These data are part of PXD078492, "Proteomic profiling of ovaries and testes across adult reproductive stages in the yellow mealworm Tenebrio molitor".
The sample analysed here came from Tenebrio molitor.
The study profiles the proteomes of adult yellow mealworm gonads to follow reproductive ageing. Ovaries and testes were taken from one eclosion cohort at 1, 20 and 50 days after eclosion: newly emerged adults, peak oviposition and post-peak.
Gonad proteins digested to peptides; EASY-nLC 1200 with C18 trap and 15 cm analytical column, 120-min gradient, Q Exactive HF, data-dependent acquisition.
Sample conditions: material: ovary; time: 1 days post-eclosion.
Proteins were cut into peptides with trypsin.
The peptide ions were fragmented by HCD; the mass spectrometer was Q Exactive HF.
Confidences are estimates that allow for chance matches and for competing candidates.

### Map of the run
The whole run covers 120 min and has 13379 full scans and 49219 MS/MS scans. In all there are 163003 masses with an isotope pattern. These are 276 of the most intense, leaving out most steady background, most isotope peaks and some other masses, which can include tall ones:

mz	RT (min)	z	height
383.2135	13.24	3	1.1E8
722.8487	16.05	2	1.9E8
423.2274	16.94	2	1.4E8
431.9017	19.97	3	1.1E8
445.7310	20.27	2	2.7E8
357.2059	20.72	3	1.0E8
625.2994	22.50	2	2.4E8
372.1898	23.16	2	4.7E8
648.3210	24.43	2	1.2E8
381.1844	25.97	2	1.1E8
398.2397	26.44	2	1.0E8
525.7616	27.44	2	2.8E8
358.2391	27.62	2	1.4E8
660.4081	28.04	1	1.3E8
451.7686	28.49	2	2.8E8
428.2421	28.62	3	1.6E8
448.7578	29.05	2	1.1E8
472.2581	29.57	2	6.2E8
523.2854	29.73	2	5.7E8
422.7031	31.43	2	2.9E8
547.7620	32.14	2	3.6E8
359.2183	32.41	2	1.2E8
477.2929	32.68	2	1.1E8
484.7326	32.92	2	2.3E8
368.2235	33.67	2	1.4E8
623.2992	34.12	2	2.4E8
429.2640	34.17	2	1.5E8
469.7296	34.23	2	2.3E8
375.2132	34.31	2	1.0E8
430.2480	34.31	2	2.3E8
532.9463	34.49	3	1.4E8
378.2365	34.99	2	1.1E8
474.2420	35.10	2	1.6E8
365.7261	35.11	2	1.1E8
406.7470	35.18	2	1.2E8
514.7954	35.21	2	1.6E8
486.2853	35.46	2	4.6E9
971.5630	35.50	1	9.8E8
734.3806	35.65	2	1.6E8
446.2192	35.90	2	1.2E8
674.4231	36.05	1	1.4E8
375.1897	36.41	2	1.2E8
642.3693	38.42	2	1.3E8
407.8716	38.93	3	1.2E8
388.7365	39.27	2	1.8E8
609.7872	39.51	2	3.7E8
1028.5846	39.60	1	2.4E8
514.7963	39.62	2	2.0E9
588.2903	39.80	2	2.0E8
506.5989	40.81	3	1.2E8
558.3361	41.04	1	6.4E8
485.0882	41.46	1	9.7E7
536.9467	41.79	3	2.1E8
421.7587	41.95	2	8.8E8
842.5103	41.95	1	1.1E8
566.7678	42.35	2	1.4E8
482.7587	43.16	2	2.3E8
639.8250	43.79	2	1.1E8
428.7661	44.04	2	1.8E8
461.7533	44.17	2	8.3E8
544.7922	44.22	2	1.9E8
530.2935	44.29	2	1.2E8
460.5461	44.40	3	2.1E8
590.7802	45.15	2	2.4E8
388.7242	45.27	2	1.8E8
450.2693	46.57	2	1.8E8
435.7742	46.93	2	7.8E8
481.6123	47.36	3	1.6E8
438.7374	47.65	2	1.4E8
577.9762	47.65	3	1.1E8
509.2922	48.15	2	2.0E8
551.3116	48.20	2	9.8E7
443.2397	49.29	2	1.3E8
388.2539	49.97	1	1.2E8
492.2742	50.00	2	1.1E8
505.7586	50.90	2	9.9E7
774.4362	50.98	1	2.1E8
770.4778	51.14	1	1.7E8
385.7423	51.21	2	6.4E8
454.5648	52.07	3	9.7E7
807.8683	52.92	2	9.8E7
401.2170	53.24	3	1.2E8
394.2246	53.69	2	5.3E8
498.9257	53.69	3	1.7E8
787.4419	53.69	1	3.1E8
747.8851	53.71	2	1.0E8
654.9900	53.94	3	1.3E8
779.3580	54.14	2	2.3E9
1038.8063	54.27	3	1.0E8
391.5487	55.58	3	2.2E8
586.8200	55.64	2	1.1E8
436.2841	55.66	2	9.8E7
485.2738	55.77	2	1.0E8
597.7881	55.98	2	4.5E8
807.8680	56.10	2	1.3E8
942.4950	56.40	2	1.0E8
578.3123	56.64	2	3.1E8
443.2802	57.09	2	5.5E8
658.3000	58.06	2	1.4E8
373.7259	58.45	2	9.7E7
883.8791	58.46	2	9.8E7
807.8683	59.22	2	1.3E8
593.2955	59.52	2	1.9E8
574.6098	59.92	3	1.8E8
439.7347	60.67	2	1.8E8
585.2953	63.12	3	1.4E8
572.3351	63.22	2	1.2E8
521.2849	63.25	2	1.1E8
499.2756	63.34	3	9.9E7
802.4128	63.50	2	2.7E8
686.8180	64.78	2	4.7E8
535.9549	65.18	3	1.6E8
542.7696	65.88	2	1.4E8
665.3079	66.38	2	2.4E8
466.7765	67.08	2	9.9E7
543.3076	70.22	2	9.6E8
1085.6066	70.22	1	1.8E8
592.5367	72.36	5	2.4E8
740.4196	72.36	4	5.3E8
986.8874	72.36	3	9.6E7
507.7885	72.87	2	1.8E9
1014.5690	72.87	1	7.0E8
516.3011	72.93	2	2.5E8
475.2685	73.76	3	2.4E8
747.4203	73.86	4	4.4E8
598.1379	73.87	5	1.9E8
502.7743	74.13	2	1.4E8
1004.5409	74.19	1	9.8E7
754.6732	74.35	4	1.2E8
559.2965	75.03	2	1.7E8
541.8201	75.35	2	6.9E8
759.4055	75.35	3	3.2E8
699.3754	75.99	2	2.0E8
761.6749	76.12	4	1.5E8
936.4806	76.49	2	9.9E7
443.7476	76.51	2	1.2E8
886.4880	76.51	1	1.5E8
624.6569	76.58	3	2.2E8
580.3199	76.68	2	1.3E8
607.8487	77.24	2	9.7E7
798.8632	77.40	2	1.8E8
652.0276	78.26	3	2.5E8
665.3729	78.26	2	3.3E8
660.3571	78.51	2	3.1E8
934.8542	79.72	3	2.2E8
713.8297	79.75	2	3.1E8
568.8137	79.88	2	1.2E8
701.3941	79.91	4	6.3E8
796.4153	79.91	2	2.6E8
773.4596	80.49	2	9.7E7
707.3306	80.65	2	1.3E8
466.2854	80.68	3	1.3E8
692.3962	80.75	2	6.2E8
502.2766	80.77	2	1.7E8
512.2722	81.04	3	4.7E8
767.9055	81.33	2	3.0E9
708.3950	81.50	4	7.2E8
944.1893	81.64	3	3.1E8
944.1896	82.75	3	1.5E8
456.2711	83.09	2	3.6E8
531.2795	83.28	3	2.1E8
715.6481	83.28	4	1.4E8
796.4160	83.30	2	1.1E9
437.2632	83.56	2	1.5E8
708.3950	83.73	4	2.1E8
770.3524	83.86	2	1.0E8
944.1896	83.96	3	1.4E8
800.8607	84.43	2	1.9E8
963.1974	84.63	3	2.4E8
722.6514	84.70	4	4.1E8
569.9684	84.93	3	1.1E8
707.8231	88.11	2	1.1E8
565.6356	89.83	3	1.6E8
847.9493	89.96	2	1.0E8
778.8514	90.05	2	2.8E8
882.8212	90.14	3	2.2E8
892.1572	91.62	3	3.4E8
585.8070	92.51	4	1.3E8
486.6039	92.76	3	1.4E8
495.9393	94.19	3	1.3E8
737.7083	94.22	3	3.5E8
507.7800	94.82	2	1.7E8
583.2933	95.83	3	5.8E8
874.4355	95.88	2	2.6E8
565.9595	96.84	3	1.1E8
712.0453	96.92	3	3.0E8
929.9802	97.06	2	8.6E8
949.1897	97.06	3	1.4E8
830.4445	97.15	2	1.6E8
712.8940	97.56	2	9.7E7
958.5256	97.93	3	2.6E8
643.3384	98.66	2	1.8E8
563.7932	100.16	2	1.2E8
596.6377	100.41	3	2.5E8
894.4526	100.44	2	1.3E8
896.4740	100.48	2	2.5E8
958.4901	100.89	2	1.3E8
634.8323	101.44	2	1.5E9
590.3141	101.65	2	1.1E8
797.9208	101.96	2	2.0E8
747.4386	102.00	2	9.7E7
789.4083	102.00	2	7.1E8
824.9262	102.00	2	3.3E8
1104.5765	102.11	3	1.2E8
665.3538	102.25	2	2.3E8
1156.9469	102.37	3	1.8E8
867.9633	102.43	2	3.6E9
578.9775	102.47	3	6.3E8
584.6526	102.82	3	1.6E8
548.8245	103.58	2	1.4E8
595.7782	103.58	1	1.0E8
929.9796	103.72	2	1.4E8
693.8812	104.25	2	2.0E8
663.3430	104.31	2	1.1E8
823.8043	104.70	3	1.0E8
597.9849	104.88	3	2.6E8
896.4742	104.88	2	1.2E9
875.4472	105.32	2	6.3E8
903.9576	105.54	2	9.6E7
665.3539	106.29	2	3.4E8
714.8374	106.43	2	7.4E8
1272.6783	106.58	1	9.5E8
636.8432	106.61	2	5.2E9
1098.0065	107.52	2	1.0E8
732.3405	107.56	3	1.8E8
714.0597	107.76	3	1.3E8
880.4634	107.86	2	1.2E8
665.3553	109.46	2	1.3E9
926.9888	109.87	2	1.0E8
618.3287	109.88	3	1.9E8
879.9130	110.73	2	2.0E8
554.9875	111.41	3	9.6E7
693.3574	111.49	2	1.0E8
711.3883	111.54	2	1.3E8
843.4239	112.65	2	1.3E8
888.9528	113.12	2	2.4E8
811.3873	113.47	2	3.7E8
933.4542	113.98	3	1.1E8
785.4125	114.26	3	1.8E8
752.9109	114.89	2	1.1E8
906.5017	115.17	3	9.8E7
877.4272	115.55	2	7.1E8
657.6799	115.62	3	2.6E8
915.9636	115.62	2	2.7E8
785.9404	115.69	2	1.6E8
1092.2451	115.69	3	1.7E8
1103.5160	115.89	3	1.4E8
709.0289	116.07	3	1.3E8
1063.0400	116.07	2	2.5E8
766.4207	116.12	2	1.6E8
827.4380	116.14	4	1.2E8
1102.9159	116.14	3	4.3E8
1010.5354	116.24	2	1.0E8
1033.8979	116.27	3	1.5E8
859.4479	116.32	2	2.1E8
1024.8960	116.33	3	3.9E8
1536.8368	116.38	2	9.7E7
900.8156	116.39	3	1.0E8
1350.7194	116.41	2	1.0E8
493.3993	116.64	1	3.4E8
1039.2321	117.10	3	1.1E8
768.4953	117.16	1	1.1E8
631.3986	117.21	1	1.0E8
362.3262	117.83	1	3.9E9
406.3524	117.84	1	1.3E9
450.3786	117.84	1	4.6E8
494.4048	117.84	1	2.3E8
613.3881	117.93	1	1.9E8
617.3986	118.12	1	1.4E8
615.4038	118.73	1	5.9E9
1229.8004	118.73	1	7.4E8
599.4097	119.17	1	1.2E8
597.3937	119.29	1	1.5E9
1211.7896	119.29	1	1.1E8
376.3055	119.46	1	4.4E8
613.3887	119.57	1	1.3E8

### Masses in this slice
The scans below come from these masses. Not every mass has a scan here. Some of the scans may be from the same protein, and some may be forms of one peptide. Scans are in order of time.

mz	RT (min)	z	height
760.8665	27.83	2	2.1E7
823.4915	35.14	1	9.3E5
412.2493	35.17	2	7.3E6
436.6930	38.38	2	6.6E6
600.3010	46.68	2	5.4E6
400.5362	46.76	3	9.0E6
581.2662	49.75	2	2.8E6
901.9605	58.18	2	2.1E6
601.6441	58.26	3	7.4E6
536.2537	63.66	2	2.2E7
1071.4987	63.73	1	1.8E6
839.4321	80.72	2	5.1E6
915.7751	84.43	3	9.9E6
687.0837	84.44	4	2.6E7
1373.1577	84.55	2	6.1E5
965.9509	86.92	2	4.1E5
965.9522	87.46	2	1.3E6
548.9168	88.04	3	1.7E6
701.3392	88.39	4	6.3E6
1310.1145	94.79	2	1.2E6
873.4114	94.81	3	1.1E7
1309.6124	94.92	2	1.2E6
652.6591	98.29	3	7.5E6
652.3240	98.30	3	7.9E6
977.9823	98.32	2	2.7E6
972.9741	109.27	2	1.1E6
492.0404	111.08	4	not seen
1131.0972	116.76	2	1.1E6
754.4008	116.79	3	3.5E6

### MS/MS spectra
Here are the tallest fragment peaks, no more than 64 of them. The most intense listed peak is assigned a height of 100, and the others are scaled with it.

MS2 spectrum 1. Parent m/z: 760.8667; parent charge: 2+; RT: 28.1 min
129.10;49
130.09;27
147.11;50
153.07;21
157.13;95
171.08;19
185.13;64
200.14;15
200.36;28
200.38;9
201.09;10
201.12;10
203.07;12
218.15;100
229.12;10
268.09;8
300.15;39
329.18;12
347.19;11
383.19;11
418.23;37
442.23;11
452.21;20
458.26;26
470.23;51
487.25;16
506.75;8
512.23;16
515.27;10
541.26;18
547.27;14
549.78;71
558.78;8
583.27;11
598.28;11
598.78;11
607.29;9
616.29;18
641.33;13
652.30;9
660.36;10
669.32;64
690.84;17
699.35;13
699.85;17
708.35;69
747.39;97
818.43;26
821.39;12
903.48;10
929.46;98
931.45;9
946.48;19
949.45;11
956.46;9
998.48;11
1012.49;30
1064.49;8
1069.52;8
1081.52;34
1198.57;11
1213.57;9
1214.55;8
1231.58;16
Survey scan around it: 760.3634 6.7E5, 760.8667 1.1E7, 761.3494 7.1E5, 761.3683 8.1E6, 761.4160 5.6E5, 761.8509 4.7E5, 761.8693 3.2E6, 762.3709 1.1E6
Putative peptide: AC[Carbamidomethyl]QEQSNVNAASLK isolated at M+1 (0.40); alternatively another sequence or form (0.60)
Source protein: Uncharacterized protein (GEV33_007340, A0A8J6HIU5), if the peptide is right
Explained peaks: 129.10 -> y1-H2O, 130.09 -> y1-NH3, 147.11 -> y1, 903.48 -> y9

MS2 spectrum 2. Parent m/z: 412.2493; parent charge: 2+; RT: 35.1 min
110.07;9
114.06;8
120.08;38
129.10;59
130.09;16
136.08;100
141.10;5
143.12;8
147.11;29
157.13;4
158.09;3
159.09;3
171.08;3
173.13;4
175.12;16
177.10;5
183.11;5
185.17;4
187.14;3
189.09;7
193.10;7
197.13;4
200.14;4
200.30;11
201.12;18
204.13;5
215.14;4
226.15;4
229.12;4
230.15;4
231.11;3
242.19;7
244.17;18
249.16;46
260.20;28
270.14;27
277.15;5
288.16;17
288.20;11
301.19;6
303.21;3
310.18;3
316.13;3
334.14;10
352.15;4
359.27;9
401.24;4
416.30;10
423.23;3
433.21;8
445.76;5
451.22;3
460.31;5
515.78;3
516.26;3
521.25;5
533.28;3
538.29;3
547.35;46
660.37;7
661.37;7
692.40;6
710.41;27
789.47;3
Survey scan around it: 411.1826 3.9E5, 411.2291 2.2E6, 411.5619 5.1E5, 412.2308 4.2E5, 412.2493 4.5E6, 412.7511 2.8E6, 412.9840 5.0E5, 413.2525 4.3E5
Putative peptide: LYSTVLK (0.99)
Source protein: Adenylosuccinate lyase (GEV33_002901, A0A8J6HSI8)
Explained peaks: 129.10 -> y1-H2O, 130.09 -> y1-NH3, 136.08 -> imm. Y, 147.11 -> y1, 171.08 -> int ST-H2O, 173.13 -> int TV-CO, 183.11 -> int TV-H2O, 189.09 -> int ST, 201.12 -> int TV, 242.19 -> y2-H2O, 249.16 -> a2, 260.20 -> y2, 270.14 -> int STV-H2O, 277.15 -> b2, 288.16 -> int STV, 334.14 -> int YST-H2O, 352.15 -> int YST, 359.27 -> y3, 401.24 -> int STVL, 451.22 -> int YSTV, 460.31 -> y4, 547.35 -> y5, 692.40 -> y6-H2O, 710.41 -> y6

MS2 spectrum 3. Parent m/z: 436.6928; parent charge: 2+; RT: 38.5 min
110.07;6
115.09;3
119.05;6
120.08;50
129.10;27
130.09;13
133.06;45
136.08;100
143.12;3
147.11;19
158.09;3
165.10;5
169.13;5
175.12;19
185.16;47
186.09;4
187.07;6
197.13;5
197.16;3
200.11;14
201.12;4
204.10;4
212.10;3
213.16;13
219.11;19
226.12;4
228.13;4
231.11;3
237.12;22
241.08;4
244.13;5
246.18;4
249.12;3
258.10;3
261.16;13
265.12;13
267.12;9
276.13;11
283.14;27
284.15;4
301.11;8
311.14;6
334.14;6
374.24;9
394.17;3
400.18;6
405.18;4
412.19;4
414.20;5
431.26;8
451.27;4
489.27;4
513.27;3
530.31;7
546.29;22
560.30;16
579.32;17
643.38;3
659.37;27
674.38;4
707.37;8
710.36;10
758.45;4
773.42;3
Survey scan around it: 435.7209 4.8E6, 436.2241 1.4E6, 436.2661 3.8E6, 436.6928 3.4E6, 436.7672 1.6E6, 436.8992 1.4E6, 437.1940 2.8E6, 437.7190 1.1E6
Putative peptide: TYFQEAN (0.80); alternatively another sequence or form (0.20)
Source protein: thioredoxin-dependent peroxiredoxin (GEV33_009114, A0A8J6LHL4), if the peptide is right
Explained peaks: 120.08 -> imm. F, 133.06 -> y1, 136.08 -> imm. Y, 186.09 -> y2-H2O, 187.07 -> y2-NH3, 204.10 -> y2, 237.12 -> a2, 265.12 -> b2, 394.17 -> b3-H2O, 405.18 -> int FQE, 412.19 -> b3
Apparently also in the isolation window: YFADLNK, charge 2, m/z 435.72; its peaks: 147.11 -> y1, 261.16 -> y2, 311.14 -> b2, 374.24 -> y3, 489.27 -> y4, 560.30 -> y5, 707.37 -> y6

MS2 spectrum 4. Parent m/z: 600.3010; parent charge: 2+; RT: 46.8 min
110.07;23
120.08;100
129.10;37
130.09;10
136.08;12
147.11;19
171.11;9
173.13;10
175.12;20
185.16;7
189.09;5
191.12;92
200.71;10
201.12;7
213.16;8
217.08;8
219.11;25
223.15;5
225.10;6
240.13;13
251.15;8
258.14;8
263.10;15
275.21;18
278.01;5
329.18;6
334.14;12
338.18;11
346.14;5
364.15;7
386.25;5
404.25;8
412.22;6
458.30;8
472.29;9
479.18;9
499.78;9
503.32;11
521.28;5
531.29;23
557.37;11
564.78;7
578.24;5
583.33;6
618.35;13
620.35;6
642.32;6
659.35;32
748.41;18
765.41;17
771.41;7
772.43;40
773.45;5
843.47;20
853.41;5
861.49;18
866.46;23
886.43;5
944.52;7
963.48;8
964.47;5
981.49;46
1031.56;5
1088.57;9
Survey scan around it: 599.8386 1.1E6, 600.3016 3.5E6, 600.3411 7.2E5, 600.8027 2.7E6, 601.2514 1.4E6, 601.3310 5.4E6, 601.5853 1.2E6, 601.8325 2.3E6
Putative peptide: AFDTFDVEKK (0.99)
Source protein: EF-hand domain-containing protein (GEV33_006499, A0A8J6LDB3)
Explained peaks: 120.08 -> imm. F, 129.10 -> y1-H2O, 130.09 -> y1-NH3, 147.11 -> y1, 189.09 -> int DT-CO, 191.12 -> a2, 217.08 -> int DT, 219.11 -> b2, 240.13 -> int EK-H2O, 258.14 -> int EK, 263.10 -> int FD, 275.21 -> y2, 334.14 -> b3, 346.14 -> int FDT-H2O, 364.15 -> int FDT, 404.25 -> y3, 479.18 -> int DTFD, 503.32 -> y4, 564.78 -> y9²⁺, 618.35 -> y5, 765.41 -> y6, 866.46 -> y7, 963.48 -> y8-H2O, 964.47 -> y8-NH3, 981.49 -> y8

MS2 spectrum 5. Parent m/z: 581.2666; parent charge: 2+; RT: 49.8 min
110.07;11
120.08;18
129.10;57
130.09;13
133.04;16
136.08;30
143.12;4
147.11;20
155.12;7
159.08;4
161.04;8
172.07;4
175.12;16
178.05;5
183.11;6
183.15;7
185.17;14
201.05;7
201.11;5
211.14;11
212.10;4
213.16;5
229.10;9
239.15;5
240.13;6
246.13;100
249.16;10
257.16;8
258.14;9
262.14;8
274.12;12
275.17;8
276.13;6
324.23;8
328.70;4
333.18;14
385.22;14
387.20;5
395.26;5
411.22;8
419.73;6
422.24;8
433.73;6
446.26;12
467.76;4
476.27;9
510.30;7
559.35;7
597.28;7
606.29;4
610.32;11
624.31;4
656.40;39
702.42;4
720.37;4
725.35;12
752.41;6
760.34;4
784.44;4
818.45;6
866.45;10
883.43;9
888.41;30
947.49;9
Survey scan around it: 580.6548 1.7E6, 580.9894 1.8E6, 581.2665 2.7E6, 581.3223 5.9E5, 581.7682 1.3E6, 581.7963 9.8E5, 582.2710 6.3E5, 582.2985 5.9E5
Putative peptide: C[Carbamidomethyl]IYDSTFQK (0.99)
Source protein: Uncharacterized protein (GEV33_007340, A0A8J6HIU5)
Explained peaks: 120.08 -> imm. F, 129.10 -> y1-H2O, 130.09 -> y1-NH3, 133.04 -> a1, 136.08 -> imm. Y, 147.11 -> y1, 246.13 -> a2, 257.16 -> y2-H2O, 258.14 -> y2-NH3, 274.12 -> b2, 275.17 -> y2, 422.24 -> y3, 610.32 -> y5, 725.35 -> y6, 888.41 -> y7

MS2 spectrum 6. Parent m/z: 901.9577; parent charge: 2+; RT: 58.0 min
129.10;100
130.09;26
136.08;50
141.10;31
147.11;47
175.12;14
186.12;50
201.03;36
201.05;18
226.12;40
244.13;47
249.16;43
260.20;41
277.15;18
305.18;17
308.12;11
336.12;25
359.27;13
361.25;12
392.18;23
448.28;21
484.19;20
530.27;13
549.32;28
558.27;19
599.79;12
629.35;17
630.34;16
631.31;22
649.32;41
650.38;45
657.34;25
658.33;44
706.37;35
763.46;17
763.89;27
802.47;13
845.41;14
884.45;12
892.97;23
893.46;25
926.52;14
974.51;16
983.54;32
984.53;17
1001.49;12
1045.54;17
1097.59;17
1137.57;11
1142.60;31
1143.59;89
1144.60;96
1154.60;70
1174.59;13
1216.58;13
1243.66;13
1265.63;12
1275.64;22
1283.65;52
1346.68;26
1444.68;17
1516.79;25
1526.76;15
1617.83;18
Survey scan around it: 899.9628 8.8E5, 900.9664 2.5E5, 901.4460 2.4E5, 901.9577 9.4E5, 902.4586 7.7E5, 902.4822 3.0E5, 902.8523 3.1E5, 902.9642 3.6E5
Putative peptide: LYDKEGNGYITTSTLK (0.90)
Source protein: EF-hand domain-containing protein (GEV33_006499, A0A8J6LDB3)
Explained peaks: 129.10 -> y1-H2O, 130.09 -> y1-NH3, 136.08 -> imm. Y, 147.11 -> y1, 244.13 -> int DK, 249.16 -> a2, 260.20 -> y2, 277.15 -> b2, 361.25 -> y3, 392.18 -> b3, 448.28 -> y4, 549.32 -> y5, 631.31 -> b5-H2O, 649.32 -> b5, 650.38 -> y6, 706.37 -> y13²⁺, 763.46 -> y7, 763.89 -> y14²⁺, 845.41 -> y15²⁺, 893.46 -> p-NH3²⁺, 926.52 -> y8, 983.54 -> y9, 1097.59 -> y10, 1137.57 -> y11-NH3, 1154.60 -> y11, 1265.63 -> y12-H2O, 1283.65 -> y12, 1526.76 -> y14

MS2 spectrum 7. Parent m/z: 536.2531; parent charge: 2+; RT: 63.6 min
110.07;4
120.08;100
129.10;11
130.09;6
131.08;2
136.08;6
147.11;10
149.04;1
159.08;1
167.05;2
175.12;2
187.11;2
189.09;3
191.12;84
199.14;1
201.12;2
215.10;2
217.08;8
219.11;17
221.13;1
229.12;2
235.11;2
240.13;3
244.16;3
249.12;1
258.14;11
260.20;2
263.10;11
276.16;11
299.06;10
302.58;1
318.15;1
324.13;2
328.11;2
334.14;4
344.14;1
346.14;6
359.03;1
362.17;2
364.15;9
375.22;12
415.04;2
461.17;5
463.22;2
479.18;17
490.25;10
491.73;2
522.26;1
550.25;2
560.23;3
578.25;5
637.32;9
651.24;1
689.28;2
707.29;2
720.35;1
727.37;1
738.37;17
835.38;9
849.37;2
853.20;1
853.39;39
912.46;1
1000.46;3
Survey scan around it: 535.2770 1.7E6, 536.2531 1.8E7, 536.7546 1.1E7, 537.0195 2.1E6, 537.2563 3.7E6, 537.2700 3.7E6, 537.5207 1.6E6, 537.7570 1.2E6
Against scan 4, the neutral mass is about 128.10 Da lighter. Recurring here: scan 4's b2, b3 and y1. Shifted by that mass: scan 4's y3 to 276.16 (y2 here), y4 to 375.22 (y3 here), y5 to 490.25 (y4 here), y6 to 637.32 (y5 here), y7 to 738.37 (y6 here).
Putative peptide: AFDTFDVEK (0.99)
Source protein: EF-hand domain-containing protein (GEV33_006499, A0A8J6LDB3)
Explained peaks: 120.08 -> imm. F, 129.10 -> y1-H2O, 130.09 -> y1-NH3, 147.11 -> y1, 187.11 -> int DV-CO, 189.09 -> int DT-CO, 191.12 -> a2, 201.12 -> int VE-CO, 215.10 -> int DV, 217.08 -> int DT, 219.11 -> b2, 221.13 -> int TF-CO, 229.12 -> int VE, 235.11 -> int FD-CO, 249.12 -> int TF, 258.14 -> y2-H2O, 263.10 -> int FD, 276.16 -> y2, 334.14 -> b3, 344.14 -> int DVE, 346.14 -> int FDT-H2O, 362.17 -> int FDV, 364.15 -> int FDT, 375.22 -> y3, 463.22 -> int TFDV, 479.18 -> int DTFD, 490.25 -> y4, 491.73 -> y8-H2O²⁺, 637.32 -> y5, 720.35 -> y6-H2O, 738.37 -> y6, 835.38 -> y7-H2O, 853.39 -> y7, 1000.46 -> y8

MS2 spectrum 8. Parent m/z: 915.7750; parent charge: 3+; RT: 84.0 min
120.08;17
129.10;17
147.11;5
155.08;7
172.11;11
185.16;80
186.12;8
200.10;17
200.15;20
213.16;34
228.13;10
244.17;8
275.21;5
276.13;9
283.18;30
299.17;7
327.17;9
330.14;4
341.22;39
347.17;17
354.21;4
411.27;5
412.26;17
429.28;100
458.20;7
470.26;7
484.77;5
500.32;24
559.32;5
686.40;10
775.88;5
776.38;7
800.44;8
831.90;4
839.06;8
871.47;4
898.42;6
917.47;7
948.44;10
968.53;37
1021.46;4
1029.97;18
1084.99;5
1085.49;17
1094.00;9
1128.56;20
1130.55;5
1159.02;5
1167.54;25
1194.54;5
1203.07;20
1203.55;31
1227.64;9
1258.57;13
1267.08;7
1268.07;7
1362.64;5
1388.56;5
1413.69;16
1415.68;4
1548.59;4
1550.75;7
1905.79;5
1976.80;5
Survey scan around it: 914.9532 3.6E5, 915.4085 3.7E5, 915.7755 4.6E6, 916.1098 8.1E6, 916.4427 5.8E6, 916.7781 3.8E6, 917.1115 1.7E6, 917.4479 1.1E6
Putative peptide: LVQAFQYTDEHGEVC[Carbamidomethyl]PANWAPGKK (0.99)
Source protein: thioredoxin-dependent peroxiredoxin (GEV33_009114, A0A8J6LHL4)
Explained peaks: 120.08 -> imm. F, 129.10 -> y1-H2O, 147.11 -> y1, 155.08 -> int PG, 172.11 -> int QA-CO, 185.16 -> a2, 186.12 -> int GK, 200.10 -> int QA, 213.16 -> b2, 228.13 -> int VQ, 275.21 -> y2, 276.13 -> int FQ, 283.18 -> int PGK, 299.17 -> int VQA, 341.22 -> b3, 347.17 -> int QAF, 354.21 -> int APGK, 411.27 -> y4-H2O, 412.26 -> b4, 429.28 -> y4, 484.77 -> y9²⁺, 500.32 -> y5, 559.32 -> b5, 686.40 -> y6, 775.88 -> y14²⁺, 776.38 -> y14²⁺ iso1, 800.44 -> y7, 831.90 -> y15-NH3²⁺, 871.47 -> y8, 948.44 -> y17²⁺, 968.53 -> y9, 1021.46 -> b18-H2O²⁺, 1029.97 -> y18²⁺, 1084.99 -> y19-H2O²⁺, 1085.49 -> y19-NH3²⁺, 1094.00 -> y19²⁺, 1128.56 -> y10, 1159.02 -> b20²⁺, 1167.54 -> y20²⁺, 1194.54 -> y21-NH3²⁺, 1227.64 -> y11, 1258.57 -> y22-NH3²⁺, 1267.08 -> y22²⁺, 1413.69 -> y13, 1550.75 -> y14

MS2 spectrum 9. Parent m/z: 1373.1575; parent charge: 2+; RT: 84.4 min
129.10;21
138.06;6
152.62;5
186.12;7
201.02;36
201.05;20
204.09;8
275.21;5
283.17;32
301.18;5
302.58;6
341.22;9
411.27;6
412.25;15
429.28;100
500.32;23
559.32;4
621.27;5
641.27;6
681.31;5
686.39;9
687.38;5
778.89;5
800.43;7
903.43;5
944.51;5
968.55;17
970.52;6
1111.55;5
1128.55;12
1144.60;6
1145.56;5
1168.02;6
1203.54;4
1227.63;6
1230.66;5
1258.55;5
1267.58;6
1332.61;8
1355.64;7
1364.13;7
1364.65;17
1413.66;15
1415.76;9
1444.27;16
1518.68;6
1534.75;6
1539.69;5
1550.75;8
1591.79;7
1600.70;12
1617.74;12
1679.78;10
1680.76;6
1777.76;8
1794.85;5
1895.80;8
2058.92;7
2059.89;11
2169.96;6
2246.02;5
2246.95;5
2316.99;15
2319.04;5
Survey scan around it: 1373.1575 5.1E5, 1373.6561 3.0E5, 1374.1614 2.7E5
Same neutral mass as scan 8, in a different charge state and at about the same time. Recurring here: that scan's y4, y5, y6, y7, y9, y10, y11 and y14.
Putative peptide: LVQAFQYTDEHGEVC[Carbamidomethyl]PANWAPGKK (0.99)
Source protein: thioredoxin-dependent peroxiredoxin (GEV33_009114, A0A8J6LHL4)
Explained peaks: 129.10 -> y1-H2O, 186.12 -> int GK, 275.21 -> y2, 283.17 -> int PGK, 341.22 -> b3, 411.27 -> y4-H2O, 412.25 -> b4, 429.28 -> y4, 500.32 -> y5, 559.32 -> b5, 686.39 -> y6, 687.38 -> b6, 800.43 -> y7, 968.55 -> y9, 1111.55 -> y10-NH3, 1128.55 -> y10, 1227.63 -> y11, 1258.55 -> y22-NH3²⁺, 1332.61 -> b11, 1364.13 -> p-H2O²⁺, 1364.65 -> p-NH3²⁺, 1518.68 -> b13, 1550.75 -> y14, 1600.70 -> b14-NH3, 1617.74 -> b14, 1679.78 -> y15, 1777.76 -> b15, 1794.85 -> y16, 2058.92 -> y18, 2059.89 -> b18, 2169.96 -> y19-NH3, 2246.02 -> b19, 2316.99 -> b20

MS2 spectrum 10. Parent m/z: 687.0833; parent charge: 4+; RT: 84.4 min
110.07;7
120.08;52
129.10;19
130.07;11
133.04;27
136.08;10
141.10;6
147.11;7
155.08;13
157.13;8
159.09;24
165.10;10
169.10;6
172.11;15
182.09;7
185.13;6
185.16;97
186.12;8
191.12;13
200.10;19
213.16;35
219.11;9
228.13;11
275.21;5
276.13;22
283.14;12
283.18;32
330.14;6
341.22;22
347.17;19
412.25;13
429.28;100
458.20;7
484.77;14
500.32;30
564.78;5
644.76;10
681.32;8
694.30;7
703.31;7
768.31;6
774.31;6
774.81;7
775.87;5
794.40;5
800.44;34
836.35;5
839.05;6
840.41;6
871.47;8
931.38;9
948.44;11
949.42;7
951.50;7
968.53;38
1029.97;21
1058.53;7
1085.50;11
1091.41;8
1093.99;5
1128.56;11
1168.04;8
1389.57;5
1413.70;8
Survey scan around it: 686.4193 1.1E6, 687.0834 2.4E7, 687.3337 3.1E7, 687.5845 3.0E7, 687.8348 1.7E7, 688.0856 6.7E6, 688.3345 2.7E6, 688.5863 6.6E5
The same neutral mass as scan 8, in a different charge state and at about the same time. Shared peaks include that scan's y9, y9²⁺, y10, y13, y14²⁺, y17²⁺, y18²⁺ and y19²⁺.
Putative peptide: LVQAFQYTDEHGEVC[Carbamidomethyl]PANWAPGKK (0.99)
Source protein: thioredoxin-dependent peroxiredoxin (GEV33_009114, A0A8J6LHL4)
Explained peaks: 110.07 -> imm. H, 120.08 -> imm. F, 129.10 -> y1-H2O, 133.04 -> imm. C(cam), 136.08 -> imm. Y, 141.10 -> int PA-CO, 147.11 -> y1, 155.08 -> int PG, 159.09 -> imm. W, 169.10 -> int PA, 172.11 -> int QA-CO, 185.16 -> a2, 186.12 -> int GK, 191.12 -> int AF-CO, 200.10 -> int QA, 213.16 -> b2, 219.11 -> int AF, 228.13 -> int VQ, 275.21 -> y2, 276.13 -> int FQ, 283.14 -> int PAN, 283.18 -> int PGK, 341.22 -> b3, 347.17 -> int QAF, 412.25 -> b4, 429.28 -> y4, 484.77 -> y9²⁺, 500.32 -> y5, 564.78 -> y10²⁺, 775.87 -> y14²⁺, 800.44 -> y7, 840.41 -> y15²⁺, 871.47 -> y8, 948.44 -> y17²⁺, 951.50 -> b8, 968.53 -> y9, 1029.97 -> y18²⁺, 1085.50 -> y19-NH3²⁺, 1093.99 -> y19²⁺, 1128.56 -> y10, 1413.70 -> y13

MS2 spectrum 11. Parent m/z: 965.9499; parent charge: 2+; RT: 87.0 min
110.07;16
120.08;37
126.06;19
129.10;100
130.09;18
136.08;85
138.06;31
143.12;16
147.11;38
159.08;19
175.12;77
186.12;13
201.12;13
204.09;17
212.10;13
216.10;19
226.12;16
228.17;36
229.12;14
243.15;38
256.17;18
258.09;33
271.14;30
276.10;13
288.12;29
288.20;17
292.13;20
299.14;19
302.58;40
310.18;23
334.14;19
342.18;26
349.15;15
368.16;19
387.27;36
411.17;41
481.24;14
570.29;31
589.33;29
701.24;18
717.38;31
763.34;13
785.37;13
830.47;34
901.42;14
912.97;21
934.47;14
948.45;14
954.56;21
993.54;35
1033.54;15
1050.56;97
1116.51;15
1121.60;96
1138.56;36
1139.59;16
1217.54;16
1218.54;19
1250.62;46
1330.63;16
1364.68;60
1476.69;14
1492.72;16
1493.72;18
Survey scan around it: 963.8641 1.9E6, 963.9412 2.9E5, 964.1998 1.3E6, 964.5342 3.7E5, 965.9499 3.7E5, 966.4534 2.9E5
Putative peptide: MSGYQNEAGYLQSDVIR (0.99)
Source protein: Uncharacterized protein (GEV33_007340, A0A8J6HIU5)
Explained peaks: 136.08 -> imm. Y, 175.12 -> y1, 258.09 -> b3-H2O, 276.10 -> b3, 288.20 -> y2, 292.13 -> int AGY, 349.15 -> int GYQ, 387.27 -> y3, 589.33 -> y5, 717.38 -> y6, 830.47 -> y7, 993.54 -> y8, 1033.54 -> y9-NH3, 1050.56 -> y9, 1121.60 -> y10, 1250.62 -> y11, 1364.68 -> y12, 1492.72 -> y13, 1493.72 -> y13 iso1

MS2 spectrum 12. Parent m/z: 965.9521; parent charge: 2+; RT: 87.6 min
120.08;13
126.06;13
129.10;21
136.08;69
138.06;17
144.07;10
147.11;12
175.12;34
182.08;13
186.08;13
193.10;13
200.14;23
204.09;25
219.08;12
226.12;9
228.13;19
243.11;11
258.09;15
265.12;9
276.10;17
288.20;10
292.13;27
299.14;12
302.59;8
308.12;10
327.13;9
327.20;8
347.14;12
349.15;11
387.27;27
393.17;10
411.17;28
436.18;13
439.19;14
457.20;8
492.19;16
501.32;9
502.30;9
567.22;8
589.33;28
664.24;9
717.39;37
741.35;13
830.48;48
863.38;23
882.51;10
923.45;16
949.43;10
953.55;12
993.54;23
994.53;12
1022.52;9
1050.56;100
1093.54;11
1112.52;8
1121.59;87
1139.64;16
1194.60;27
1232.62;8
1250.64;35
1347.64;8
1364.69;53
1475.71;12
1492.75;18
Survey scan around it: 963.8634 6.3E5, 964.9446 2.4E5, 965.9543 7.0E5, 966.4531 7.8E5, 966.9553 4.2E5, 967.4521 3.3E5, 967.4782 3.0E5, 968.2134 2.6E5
Same precursor as scan 11. Recurring here: that scan's y6, y7, y8, y9, y10, y11, y12 and y13.
Putative peptide: MSGYQNEAGYLQSDVIR (0.99)
Source protein: Uncharacterized protein (GEV33_007340, A0A8J6HIU5)
Explained peaks: 136.08 -> imm. Y, 175.12 -> y1, 219.08 -> b2, 243.11 -> int QN, 258.09 -> b3-H2O, 276.10 -> b3, 288.20 -> y2, 292.13 -> int YQ, 308.12 -> int SGY, 349.15 -> int GYQ, 387.27 -> y3, 436.18 -> int SGYQ, 502.30 -> y4, 567.22 -> b5, 589.33 -> y5, 664.24 -> b6-NH3, 717.39 -> y6, 830.48 -> y7, 993.54 -> y8, 1050.56 -> y9, 1121.59 -> y10, 1232.62 -> y11-H2O, 1250.64 -> y11, 1347.64 -> y12-NH3, 1364.69 -> y12, 1475.71 -> y13-NH3, 1492.75 -> y13

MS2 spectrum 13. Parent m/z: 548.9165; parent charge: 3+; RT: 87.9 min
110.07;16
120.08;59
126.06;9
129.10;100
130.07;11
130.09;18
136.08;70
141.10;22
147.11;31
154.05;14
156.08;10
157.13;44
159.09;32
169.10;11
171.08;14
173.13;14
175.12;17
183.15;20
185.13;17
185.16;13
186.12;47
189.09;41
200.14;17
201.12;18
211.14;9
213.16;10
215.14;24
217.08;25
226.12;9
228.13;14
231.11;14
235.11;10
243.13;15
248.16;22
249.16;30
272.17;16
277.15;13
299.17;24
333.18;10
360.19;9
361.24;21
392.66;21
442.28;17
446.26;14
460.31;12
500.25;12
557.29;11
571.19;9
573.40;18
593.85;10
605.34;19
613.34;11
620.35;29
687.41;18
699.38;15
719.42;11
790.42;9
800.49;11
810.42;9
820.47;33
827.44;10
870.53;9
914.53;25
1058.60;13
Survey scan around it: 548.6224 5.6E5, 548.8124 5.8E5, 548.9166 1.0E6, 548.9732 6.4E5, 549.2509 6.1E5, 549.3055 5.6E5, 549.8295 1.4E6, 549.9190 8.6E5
Putative peptide: no reliable match

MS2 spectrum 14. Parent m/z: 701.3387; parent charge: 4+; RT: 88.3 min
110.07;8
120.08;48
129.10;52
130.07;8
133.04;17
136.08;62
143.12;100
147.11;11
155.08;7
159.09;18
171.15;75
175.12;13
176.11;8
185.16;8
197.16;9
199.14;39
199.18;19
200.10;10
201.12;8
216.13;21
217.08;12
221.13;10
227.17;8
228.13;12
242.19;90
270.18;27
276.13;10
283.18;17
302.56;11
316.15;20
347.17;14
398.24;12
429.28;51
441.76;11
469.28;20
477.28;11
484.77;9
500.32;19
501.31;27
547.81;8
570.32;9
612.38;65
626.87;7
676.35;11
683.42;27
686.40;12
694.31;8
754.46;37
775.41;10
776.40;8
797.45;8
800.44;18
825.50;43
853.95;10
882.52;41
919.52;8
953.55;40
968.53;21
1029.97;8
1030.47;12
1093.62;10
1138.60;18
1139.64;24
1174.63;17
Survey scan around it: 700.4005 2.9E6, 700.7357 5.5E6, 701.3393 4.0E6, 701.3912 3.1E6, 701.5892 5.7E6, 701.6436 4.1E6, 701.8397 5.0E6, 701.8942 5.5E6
Putative peptide: [Carbamidomethyl]-LVQAFQYTDEHGEVC[Carbamidomethyl]PANWAPGKK (0.35); alternatively another sequence or form (0.65)
Source protein: thioredoxin-dependent peroxiredoxin (GEV33_009114, A0A8J6LHL4), if the peptide is right
Explained peaks: 110.07 -> imm. H, 120.08 -> imm. F, 129.10 -> y1-H2O, 133.04 -> imm. C(cam), 136.08 -> imm. Y, 143.12 -> a1, 147.11 -> y1, 159.09 -> imm. W, 242.19 -> a2, 270.18 -> b2, 283.18 -> int PGK, 347.17 -> int QAF, 398.24 -> b3, 429.28 -> y4, 469.28 -> b4, 484.77 -> y9²⁺, 500.32 -> y5, 686.40 -> y6, 800.44 -> y7, 968.53 -> y9, 1029.97 -> y18²⁺, 1030.47 -> y18²⁺ iso1

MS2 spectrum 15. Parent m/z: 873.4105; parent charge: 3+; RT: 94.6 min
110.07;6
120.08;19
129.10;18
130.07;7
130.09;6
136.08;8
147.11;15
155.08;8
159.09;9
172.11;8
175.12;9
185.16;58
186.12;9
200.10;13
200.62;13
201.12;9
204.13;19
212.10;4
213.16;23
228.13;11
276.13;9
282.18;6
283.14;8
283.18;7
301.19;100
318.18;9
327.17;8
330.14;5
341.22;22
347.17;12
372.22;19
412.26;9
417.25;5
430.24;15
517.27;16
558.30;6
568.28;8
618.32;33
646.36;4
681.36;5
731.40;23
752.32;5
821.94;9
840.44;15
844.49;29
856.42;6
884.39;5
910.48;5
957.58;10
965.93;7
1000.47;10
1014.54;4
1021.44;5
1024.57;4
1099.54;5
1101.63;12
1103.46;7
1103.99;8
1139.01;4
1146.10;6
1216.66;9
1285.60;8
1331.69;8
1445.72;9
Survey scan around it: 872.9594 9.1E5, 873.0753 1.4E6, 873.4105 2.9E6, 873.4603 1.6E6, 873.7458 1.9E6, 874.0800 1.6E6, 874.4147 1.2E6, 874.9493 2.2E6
Putative peptide: LVQAFQYTDEHGEVC[Carbamidomethyl]PANWAPGK isolated at M+1 (0.99)
Source protein: thioredoxin-dependent peroxiredoxin (GEV33_009114, A0A8J6LHL4)
Explained peaks: 110.07 -> imm. H, 120.08 -> imm. F, 129.10 -> y1-H2O, 130.09 -> y1-NH3, 136.08 -> imm. Y, 147.11 -> y1, 155.08 -> int PG, 159.09 -> imm. W, 172.11 -> int QA-CO, 185.16 -> a2, 186.12 -> y2-H2O, 200.10 -> int QA, 204.13 -> y2, 213.16 -> b2, 228.13 -> int VQ, 276.13 -> int FQ, 283.14 -> int PAN, 283.18 -> y3-H2O, 301.19 -> y3, 341.22 -> b3, 347.17 -> int QAF, 372.22 -> y4, 412.26 -> b4, 558.30 -> y5, 840.44 -> y8, 884.39 -> y16²⁺, 965.93 -> y17²⁺, 1000.47 -> y9, 1099.54 -> y10, 1139.01 -> y20²⁺, 1285.60 -> y12

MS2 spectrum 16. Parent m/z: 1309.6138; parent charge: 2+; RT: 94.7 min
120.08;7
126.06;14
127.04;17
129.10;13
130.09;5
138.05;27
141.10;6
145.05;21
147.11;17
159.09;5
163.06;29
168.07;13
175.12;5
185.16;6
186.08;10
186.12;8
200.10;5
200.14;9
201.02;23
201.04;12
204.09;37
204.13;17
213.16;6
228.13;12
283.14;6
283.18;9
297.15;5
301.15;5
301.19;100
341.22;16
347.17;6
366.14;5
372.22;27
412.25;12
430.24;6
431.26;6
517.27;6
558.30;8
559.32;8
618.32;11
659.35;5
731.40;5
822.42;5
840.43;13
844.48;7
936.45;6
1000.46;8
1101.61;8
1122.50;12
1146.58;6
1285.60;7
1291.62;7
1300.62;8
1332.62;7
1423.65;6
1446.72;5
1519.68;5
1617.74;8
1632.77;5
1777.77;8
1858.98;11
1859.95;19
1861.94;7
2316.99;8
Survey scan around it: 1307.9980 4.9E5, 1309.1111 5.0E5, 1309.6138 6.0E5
Putative peptide: LVQAFQYTDEHGEVC[Carbamidomethyl]PANWAPGK isolated at M+1 (0.99)
Source protein: thioredoxin-dependent peroxiredoxin (GEV33_009114, A0A8J6LHL4)
Explained peaks: 120.08 -> imm. F, 129.10 -> y1-H2O, 130.09 -> y1-NH3, 147.11 -> y1, 159.09 -> imm. W, 185.16 -> a2, 186.12 -> y2-H2O, 204.13 -> y2, 213.16 -> b2, 283.14 -> int PAN, 283.18 -> y3-H2O, 301.19 -> y3, 341.22 -> b3, 347.17 -> int QAF, 372.22 -> y4, 412.25 -> b4, 558.30 -> y5, 840.43 -> y8, 1000.46 -> y9, 1285.60 -> y12, 1332.62 -> b11, 1617.74 -> b14, 1777.77 -> b15

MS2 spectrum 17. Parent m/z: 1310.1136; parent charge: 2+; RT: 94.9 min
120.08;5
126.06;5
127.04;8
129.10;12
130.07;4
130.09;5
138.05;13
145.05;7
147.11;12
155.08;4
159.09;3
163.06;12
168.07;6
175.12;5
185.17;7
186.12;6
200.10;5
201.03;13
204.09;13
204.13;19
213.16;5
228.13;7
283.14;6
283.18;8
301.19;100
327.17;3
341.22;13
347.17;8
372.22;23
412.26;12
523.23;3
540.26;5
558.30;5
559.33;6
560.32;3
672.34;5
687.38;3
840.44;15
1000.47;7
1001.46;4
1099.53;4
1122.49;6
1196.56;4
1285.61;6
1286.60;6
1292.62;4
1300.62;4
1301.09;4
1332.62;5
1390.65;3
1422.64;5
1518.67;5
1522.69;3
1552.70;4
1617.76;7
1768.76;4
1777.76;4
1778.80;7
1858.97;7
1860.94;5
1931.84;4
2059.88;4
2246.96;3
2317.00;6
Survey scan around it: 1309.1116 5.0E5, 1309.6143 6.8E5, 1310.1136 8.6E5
Putative peptide: LVQAFQYTDEHGEVC[Carbamidomethyl]PANWAPGK isolated at M+2 (0.99)
Source protein: thioredoxin-dependent peroxiredoxin (GEV33_009114, A0A8J6LHL4)
Explained peaks: 120.08 -> imm. F, 129.10 -> y1-H2O, 130.09 -> y1-NH3, 147.11 -> y1, 155.08 -> int PG, 159.09 -> imm. W, 185.17 -> a2, 186.12 -> y2-H2O, 200.10 -> int QA, 204.13 -> y2, 213.16 -> b2, 228.13 -> int VQ, 283.14 -> int PAN, 283.18 -> y3-H2O, 301.19 -> y3, 341.22 -> b3, 347.17 -> int QAF, 372.22 -> y4, 412.26 -> b4, 540.26 -> int PANWA, 558.30 -> y5, 559.33 -> b5, 672.34 -> y6, 687.38 -> b6, 840.44 -> y8, 1000.47 -> y9, 1099.53 -> y10, 1285.61 -> y12, 1300.62 -> p-NH3²⁺, 1332.62 -> b11, 1422.64 -> y13, 1518.67 -> b13, 1617.76 -> b14, 1777.76 -> b15, 2059.88 -> b18, 2317.00 -> b20

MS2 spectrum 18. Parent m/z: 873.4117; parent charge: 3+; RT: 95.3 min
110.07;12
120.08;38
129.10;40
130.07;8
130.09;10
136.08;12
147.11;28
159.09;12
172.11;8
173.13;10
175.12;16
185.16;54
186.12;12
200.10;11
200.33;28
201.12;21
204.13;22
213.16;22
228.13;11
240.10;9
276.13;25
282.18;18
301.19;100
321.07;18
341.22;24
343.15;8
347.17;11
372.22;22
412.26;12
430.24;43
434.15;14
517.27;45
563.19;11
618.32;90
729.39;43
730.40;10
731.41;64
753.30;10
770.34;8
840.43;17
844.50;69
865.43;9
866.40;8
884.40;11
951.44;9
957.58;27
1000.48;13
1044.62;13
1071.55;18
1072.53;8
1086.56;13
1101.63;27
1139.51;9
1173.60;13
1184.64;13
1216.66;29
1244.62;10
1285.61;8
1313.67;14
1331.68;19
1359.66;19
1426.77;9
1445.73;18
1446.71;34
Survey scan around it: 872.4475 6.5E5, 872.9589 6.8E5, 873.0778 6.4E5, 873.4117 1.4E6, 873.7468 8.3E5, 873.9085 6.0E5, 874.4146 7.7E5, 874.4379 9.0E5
Putative peptide: LVQAFQYTDEHGEVC[Carbamidomethyl]PANWAPGK isolated at M+1 (0.99)
Source protein: thioredoxin-dependent peroxiredoxin (GEV33_009114, A0A8J6LHL4)
Explained peaks: 110.07 -> imm. H, 120.08 -> imm. F, 129.10 -> y1-H2O, 130.09 -> y1-NH3, 136.08 -> imm. Y, 147.11 -> y1, 159.09 -> imm. W, 185.16 -> a2, 186.12 -> y2-H2O, 204.13 -> y2, 213.16 -> b2, 301.19 -> y3, 341.22 -> b3, 347.17 -> int QAF, 372.22 -> y4, 412.26 -> b4, 840.43 -> y8, 884.40 -> y16²⁺, 1285.61 -> y12

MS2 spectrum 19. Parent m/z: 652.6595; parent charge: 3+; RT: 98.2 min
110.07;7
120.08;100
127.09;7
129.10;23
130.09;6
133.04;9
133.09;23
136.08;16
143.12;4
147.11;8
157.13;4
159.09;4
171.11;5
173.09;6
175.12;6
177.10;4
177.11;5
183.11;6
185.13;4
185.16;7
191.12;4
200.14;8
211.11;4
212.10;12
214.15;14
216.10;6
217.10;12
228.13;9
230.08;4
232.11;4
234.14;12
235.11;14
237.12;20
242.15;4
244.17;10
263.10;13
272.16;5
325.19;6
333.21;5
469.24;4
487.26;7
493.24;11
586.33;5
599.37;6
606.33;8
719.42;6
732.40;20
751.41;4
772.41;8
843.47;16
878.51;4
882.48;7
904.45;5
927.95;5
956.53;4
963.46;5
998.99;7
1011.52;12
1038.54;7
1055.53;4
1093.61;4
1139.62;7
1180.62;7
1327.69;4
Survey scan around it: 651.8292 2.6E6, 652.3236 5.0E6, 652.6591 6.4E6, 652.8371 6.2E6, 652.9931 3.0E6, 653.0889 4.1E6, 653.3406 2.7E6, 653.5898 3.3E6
Putative peptide: FDNDPNLKEYLLC[Carbamidomethyl]VSK isolated at M+1 (0.99)
Source protein: Uncharacterized protein (GEV33_007340, A0A8J6HIU5)
Explained peaks: 120.08 -> imm. F, 129.10 -> y1-H2O, 130.09 -> y1-NH3, 133.04 -> imm. C(cam), 136.08 -> imm. Y, 147.11 -> y1, 200.14 -> int NL-CO, 212.10 -> int PN, 228.13 -> int NL, 230.08 -> int DN, 234.14 -> y2, 235.11 -> a2, 263.10 -> b2, 325.19 -> int PNL, 333.21 -> y3, 493.24 -> y4, 606.33 -> y5, 719.42 -> y6, 732.40 -> y12²⁺, 882.48 -> y7, 904.45 -> y15²⁺, 1011.52 -> y8, 1139.62 -> y9

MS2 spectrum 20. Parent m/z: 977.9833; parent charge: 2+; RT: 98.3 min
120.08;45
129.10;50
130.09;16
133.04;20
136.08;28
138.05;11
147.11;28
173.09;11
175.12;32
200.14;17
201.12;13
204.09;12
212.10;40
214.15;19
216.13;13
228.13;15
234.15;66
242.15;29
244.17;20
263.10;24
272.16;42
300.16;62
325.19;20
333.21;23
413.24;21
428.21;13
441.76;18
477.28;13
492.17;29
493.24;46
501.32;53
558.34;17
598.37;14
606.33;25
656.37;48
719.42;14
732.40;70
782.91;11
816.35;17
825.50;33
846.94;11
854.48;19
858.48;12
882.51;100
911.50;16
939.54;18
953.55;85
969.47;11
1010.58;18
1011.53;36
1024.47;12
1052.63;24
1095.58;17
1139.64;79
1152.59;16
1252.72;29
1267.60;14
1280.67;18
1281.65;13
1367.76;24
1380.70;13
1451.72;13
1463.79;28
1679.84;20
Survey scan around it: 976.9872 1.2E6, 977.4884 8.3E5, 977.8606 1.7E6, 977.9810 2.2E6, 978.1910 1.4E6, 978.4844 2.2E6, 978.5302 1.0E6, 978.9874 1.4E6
Putative peptide: FDNDPNLKEYLLC[Carbamidomethyl]VSK (0.99)
Source protein: Uncharacterized protein (GEV33_007340, A0A8J6HIU5)
Explained peaks: 120.08 -> imm. F, 129.10 -> y1-H2O, 130.09 -> y1-NH3, 133.04 -> imm. C(cam), 136.08 -> imm. Y, 147.11 -> y1, 216.13 -> y2-H2O, 234.15 -> y2, 263.10 -> b2, 325.19 -> int PNL, 333.21 -> y3, 492.17 -> b4, 493.24 -> y4, 606.33 -> y5, 719.42 -> y6, 732.40 -> y12²⁺, 816.35 -> b7, 846.94 -> y14²⁺, 969.47 -> p-NH3²⁺, 1011.53 -> y8, 1463.79 -> y12

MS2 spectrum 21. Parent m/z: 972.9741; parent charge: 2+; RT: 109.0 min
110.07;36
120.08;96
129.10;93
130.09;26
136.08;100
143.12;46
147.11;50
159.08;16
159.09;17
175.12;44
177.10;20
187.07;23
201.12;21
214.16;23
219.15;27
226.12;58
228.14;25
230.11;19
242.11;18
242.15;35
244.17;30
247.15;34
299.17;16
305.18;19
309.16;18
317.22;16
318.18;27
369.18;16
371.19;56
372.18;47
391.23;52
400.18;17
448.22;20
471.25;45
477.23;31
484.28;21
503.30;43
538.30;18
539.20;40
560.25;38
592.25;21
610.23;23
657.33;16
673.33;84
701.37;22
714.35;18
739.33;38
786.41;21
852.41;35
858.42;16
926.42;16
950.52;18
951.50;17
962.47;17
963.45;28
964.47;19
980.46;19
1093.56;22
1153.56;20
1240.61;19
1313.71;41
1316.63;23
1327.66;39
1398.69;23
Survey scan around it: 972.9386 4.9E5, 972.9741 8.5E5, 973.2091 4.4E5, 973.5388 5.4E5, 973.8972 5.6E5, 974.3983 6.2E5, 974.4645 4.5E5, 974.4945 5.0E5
Putative peptide: GTTGTQASFLQLFDGDGTK isolated at M+1 (0.99)
Source protein: Adenylosuccinate lyase (GEV33_002901, A0A8J6HSI8)
Explained peaks: 120.08 -> imm. F, 129.10 -> y1-H2O, 130.09 -> y1-NH3, 147.11 -> y1, 159.08 -> b2, 242.11 -> b3-H2O, 305.18 -> y3, 400.18 -> b5-H2O, 477.23 -> y5, 592.25 -> y6, 739.33 -> y7, 852.41 -> y8, 962.47 -> y9-H2O, 963.45 -> p-H2O²⁺, 964.47 -> b10, 980.46 -> y9, 1093.56 -> y10, 1240.61 -> y11, 1327.66 -> y12, 1398.69 -> y13

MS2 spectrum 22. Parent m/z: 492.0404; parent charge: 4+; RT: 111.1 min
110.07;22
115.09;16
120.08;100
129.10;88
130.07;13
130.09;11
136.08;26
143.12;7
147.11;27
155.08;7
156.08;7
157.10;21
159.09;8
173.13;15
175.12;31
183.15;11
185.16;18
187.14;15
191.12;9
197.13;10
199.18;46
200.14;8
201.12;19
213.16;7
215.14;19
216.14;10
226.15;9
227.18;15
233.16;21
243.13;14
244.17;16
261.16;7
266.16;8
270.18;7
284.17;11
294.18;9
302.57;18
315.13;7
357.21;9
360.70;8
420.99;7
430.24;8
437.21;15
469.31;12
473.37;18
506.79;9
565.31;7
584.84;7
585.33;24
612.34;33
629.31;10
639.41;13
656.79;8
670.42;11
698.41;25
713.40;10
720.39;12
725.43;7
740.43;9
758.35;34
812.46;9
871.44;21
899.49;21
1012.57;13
Putative peptide: KVDLEIVGVLSSLGATVHK (0.99)
Source protein: Adenylosuccinate lyase (GEV33_002901, A0A8J6HSI8)
Explained peaks: 110.07 -> imm. H, 129.10 -> y1-H2O, 130.09 -> y1-NH3, 147.11 -> y1, 270.18 -> int IVG, 284.17 -> y2, 357.21 -> int GVLS, 506.79 -> y10²⁺, 584.84 -> y12²⁺, 585.33 -> b5, 612.34 -> y6, 670.42 -> a6, 698.41 -> b6, 725.43 -> y7, 812.46 -> y8, 899.49 -> y9, 1012.57 -> y10

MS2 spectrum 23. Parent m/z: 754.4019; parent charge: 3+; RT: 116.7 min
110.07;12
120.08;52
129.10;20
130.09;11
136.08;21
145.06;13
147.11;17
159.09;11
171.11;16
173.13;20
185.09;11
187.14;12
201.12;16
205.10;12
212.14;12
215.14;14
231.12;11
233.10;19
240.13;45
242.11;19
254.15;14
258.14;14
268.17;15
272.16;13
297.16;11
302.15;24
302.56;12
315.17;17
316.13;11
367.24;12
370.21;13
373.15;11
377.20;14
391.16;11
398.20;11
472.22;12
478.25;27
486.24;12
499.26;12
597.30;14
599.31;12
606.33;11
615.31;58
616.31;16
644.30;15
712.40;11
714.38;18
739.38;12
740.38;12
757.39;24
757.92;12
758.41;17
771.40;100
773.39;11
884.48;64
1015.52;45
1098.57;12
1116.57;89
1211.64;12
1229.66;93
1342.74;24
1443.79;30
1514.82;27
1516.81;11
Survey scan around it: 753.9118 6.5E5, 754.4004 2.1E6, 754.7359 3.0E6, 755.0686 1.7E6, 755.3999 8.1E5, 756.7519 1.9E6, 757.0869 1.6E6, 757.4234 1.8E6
Putative peptide: GSIGTTMVATILTMLGVHTTEK (0.99)
Source protein: EF-hand domain-containing protein (GEV33_006499, A0A8J6LDB3)
Explained peaks: 110.07 -> imm. H, 129.10 -> y1-H2O, 130.09 -> y1-NH3, 145.06 -> b2, 147.11 -> y1, 171.11 -> int IG, 173.13 -> int SI-CO, 187.14 -> int TI-CO, 201.12 -> int SI, 205.10 -> int TM-CO, 215.14 -> int TI, 231.12 -> y4-NH3²⁺, 233.10 -> int TM, 240.13 -> b3-H2O, 254.15 -> int IGT-H2O, 258.14 -> b3, 272.16 -> int IGT, 297.16 -> b4-H2O, 315.17 -> b4, 377.20 -> y3, 391.16 -> int GTTM, 398.20 -> b5-H2O, 478.25 -> y4, 499.26 -> y9-H2O²⁺, 597.30 -> y5-H2O, 606.33 -> y11-H2O²⁺, 615.31 -> y5, 714.38 -> y6, 757.92 -> y14²⁺, 771.40 -> y7, 884.48 -> y8, 1015.52 -> y9, 1098.57 -> y10-H2O, 1116.57 -> y10, 1211.64 -> y11-H2O, 1229.66 -> y11, 1342.74 -> y12, 1443.79 -> y13, 1514.82 -> y14

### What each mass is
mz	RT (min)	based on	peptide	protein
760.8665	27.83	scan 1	AC[Carbamidomethyl]QEQSNVNAASLK isolated at M+1 (only a guess)	Uncharacterized protein (A0A8J6HIU5), if the peptide is right
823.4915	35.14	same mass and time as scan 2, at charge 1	LYSTVLK	Adenylosuccinate lyase (A0A8J6HSI8)
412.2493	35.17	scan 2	LYSTVLK	Adenylosuccinate lyase (A0A8J6HSI8)
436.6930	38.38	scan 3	TYFQEAN (uncertain)	thioredoxin-dependent peroxiredoxin (A0A8J6LHL4), if the peptide is right
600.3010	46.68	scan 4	AFDTFDVEKK	EF-hand domain-containing protein (A0A8J6LDB3)
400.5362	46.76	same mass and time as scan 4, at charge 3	AFDTFDVEKK	EF-hand domain-containing protein (A0A8J6LDB3)
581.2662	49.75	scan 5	C[Carbamidomethyl]IYDSTFQK	Uncharacterized protein (A0A8J6HIU5)
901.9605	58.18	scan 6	LYDKEGNGYITTSTLK	EF-hand domain-containing protein (A0A8J6LDB3)
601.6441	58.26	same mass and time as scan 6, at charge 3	LYDKEGNGYITTSTLK	EF-hand domain-containing protein (A0A8J6LDB3)
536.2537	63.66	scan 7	AFDTFDVEK	EF-hand domain-containing protein (A0A8J6LDB3)
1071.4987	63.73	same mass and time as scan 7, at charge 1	AFDTFDVEK	EF-hand domain-containing protein (A0A8J6LDB3)
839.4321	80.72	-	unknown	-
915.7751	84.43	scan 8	LVQAFQYTDEHGEVC[Carbamidomethyl]PANWAPGKK	thioredoxin-dependent peroxiredoxin (A0A8J6LHL4)
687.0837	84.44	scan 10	LVQAFQYTDEHGEVC[Carbamidomethyl]PANWAPGKK	thioredoxin-dependent peroxiredoxin (A0A8J6LHL4)
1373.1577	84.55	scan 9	LVQAFQYTDEHGEVC[Carbamidomethyl]PANWAPGKK	thioredoxin-dependent peroxiredoxin (A0A8J6LHL4)
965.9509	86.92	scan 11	MSGYQNEAGYLQSDVIR	Uncharacterized protein (A0A8J6HIU5)
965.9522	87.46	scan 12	MSGYQNEAGYLQSDVIR	Uncharacterized protein (A0A8J6HIU5)
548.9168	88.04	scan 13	unknown	-
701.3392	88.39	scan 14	[Carbamidomethyl]-LVQAFQYTDEHGEVC[Carbamidomethyl]PANWAPGKK (only a guess)	thioredoxin-dependent peroxiredoxin (A0A8J6LHL4), if the peptide is right
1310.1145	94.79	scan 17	LVQAFQYTDEHGEVC[Carbamidomethyl]PANWAPGK isolated at M+2	thioredoxin-dependent peroxiredoxin (A0A8J6LHL4)
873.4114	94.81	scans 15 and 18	LVQAFQYTDEHGEVC[Carbamidomethyl]PANWAPGK isolated at M+1	thioredoxin-dependent peroxiredoxin (A0A8J6LHL4)
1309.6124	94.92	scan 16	LVQAFQYTDEHGEVC[Carbamidomethyl]PANWAPGK isolated at M+1	thioredoxin-dependent peroxiredoxin (A0A8J6LHL4)
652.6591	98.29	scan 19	FDNDPNLKEYLLC[Carbamidomethyl]VSK isolated at M+1	Uncharacterized protein (A0A8J6HIU5)
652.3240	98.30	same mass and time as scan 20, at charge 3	FDNDPNLKEYLLC[Carbamidomethyl]VSK	Uncharacterized protein (A0A8J6HIU5)
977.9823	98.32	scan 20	FDNDPNLKEYLLC[Carbamidomethyl]VSK	Uncharacterized protein (A0A8J6HIU5)
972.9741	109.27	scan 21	GTTGTQASFLQLFDGDGTK isolated at M+1	Adenylosuccinate lyase (A0A8J6HSI8)
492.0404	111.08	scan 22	KVDLEIVGVLSSLGATVHK	Adenylosuccinate lyase (A0A8J6HSI8)
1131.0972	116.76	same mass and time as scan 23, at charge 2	GSIGTTMVATILTMLGVHTTEK	EF-hand domain-containing protein (A0A8J6LDB3)
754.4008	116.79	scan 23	GSIGTTMVATILTMLGVHTTEK	EF-hand domain-containing protein (A0A8J6LDB3)

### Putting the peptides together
- Scans 2, 21 and 22: 3 peptides of Adenylosuccinate lyase (GEV33_002901, A0A8J6HSI8). These scans cover residues 52-70, 98-116 and 323-329 of its 338 residues.
- Scans 4, 6, 7 and 23: 4 peptides of EF-hand domain-containing protein (GEV33_006499, A0A8J6LDB3). These scans cover residues 11-42 and 90-105 of its 149 residues.
- Scans 5, 11, 12, 19 and 20: 3 peptides of Uncharacterized protein (GEV33_007340, A0A8J6HIU5). These scans cover residues 52-84 and 121-129 of its 347 residues. Scan 1 may belong here too.
- Scans 8, 9, 10, 15, 16, 17 and 18: 2 peptides of thioredoxin-dependent peroxiredoxin (GEV33_009114, A0A8J6LHL4). These scans cover residues 156-179 of its 196 residues. Scans 3 and 14 may belong here too.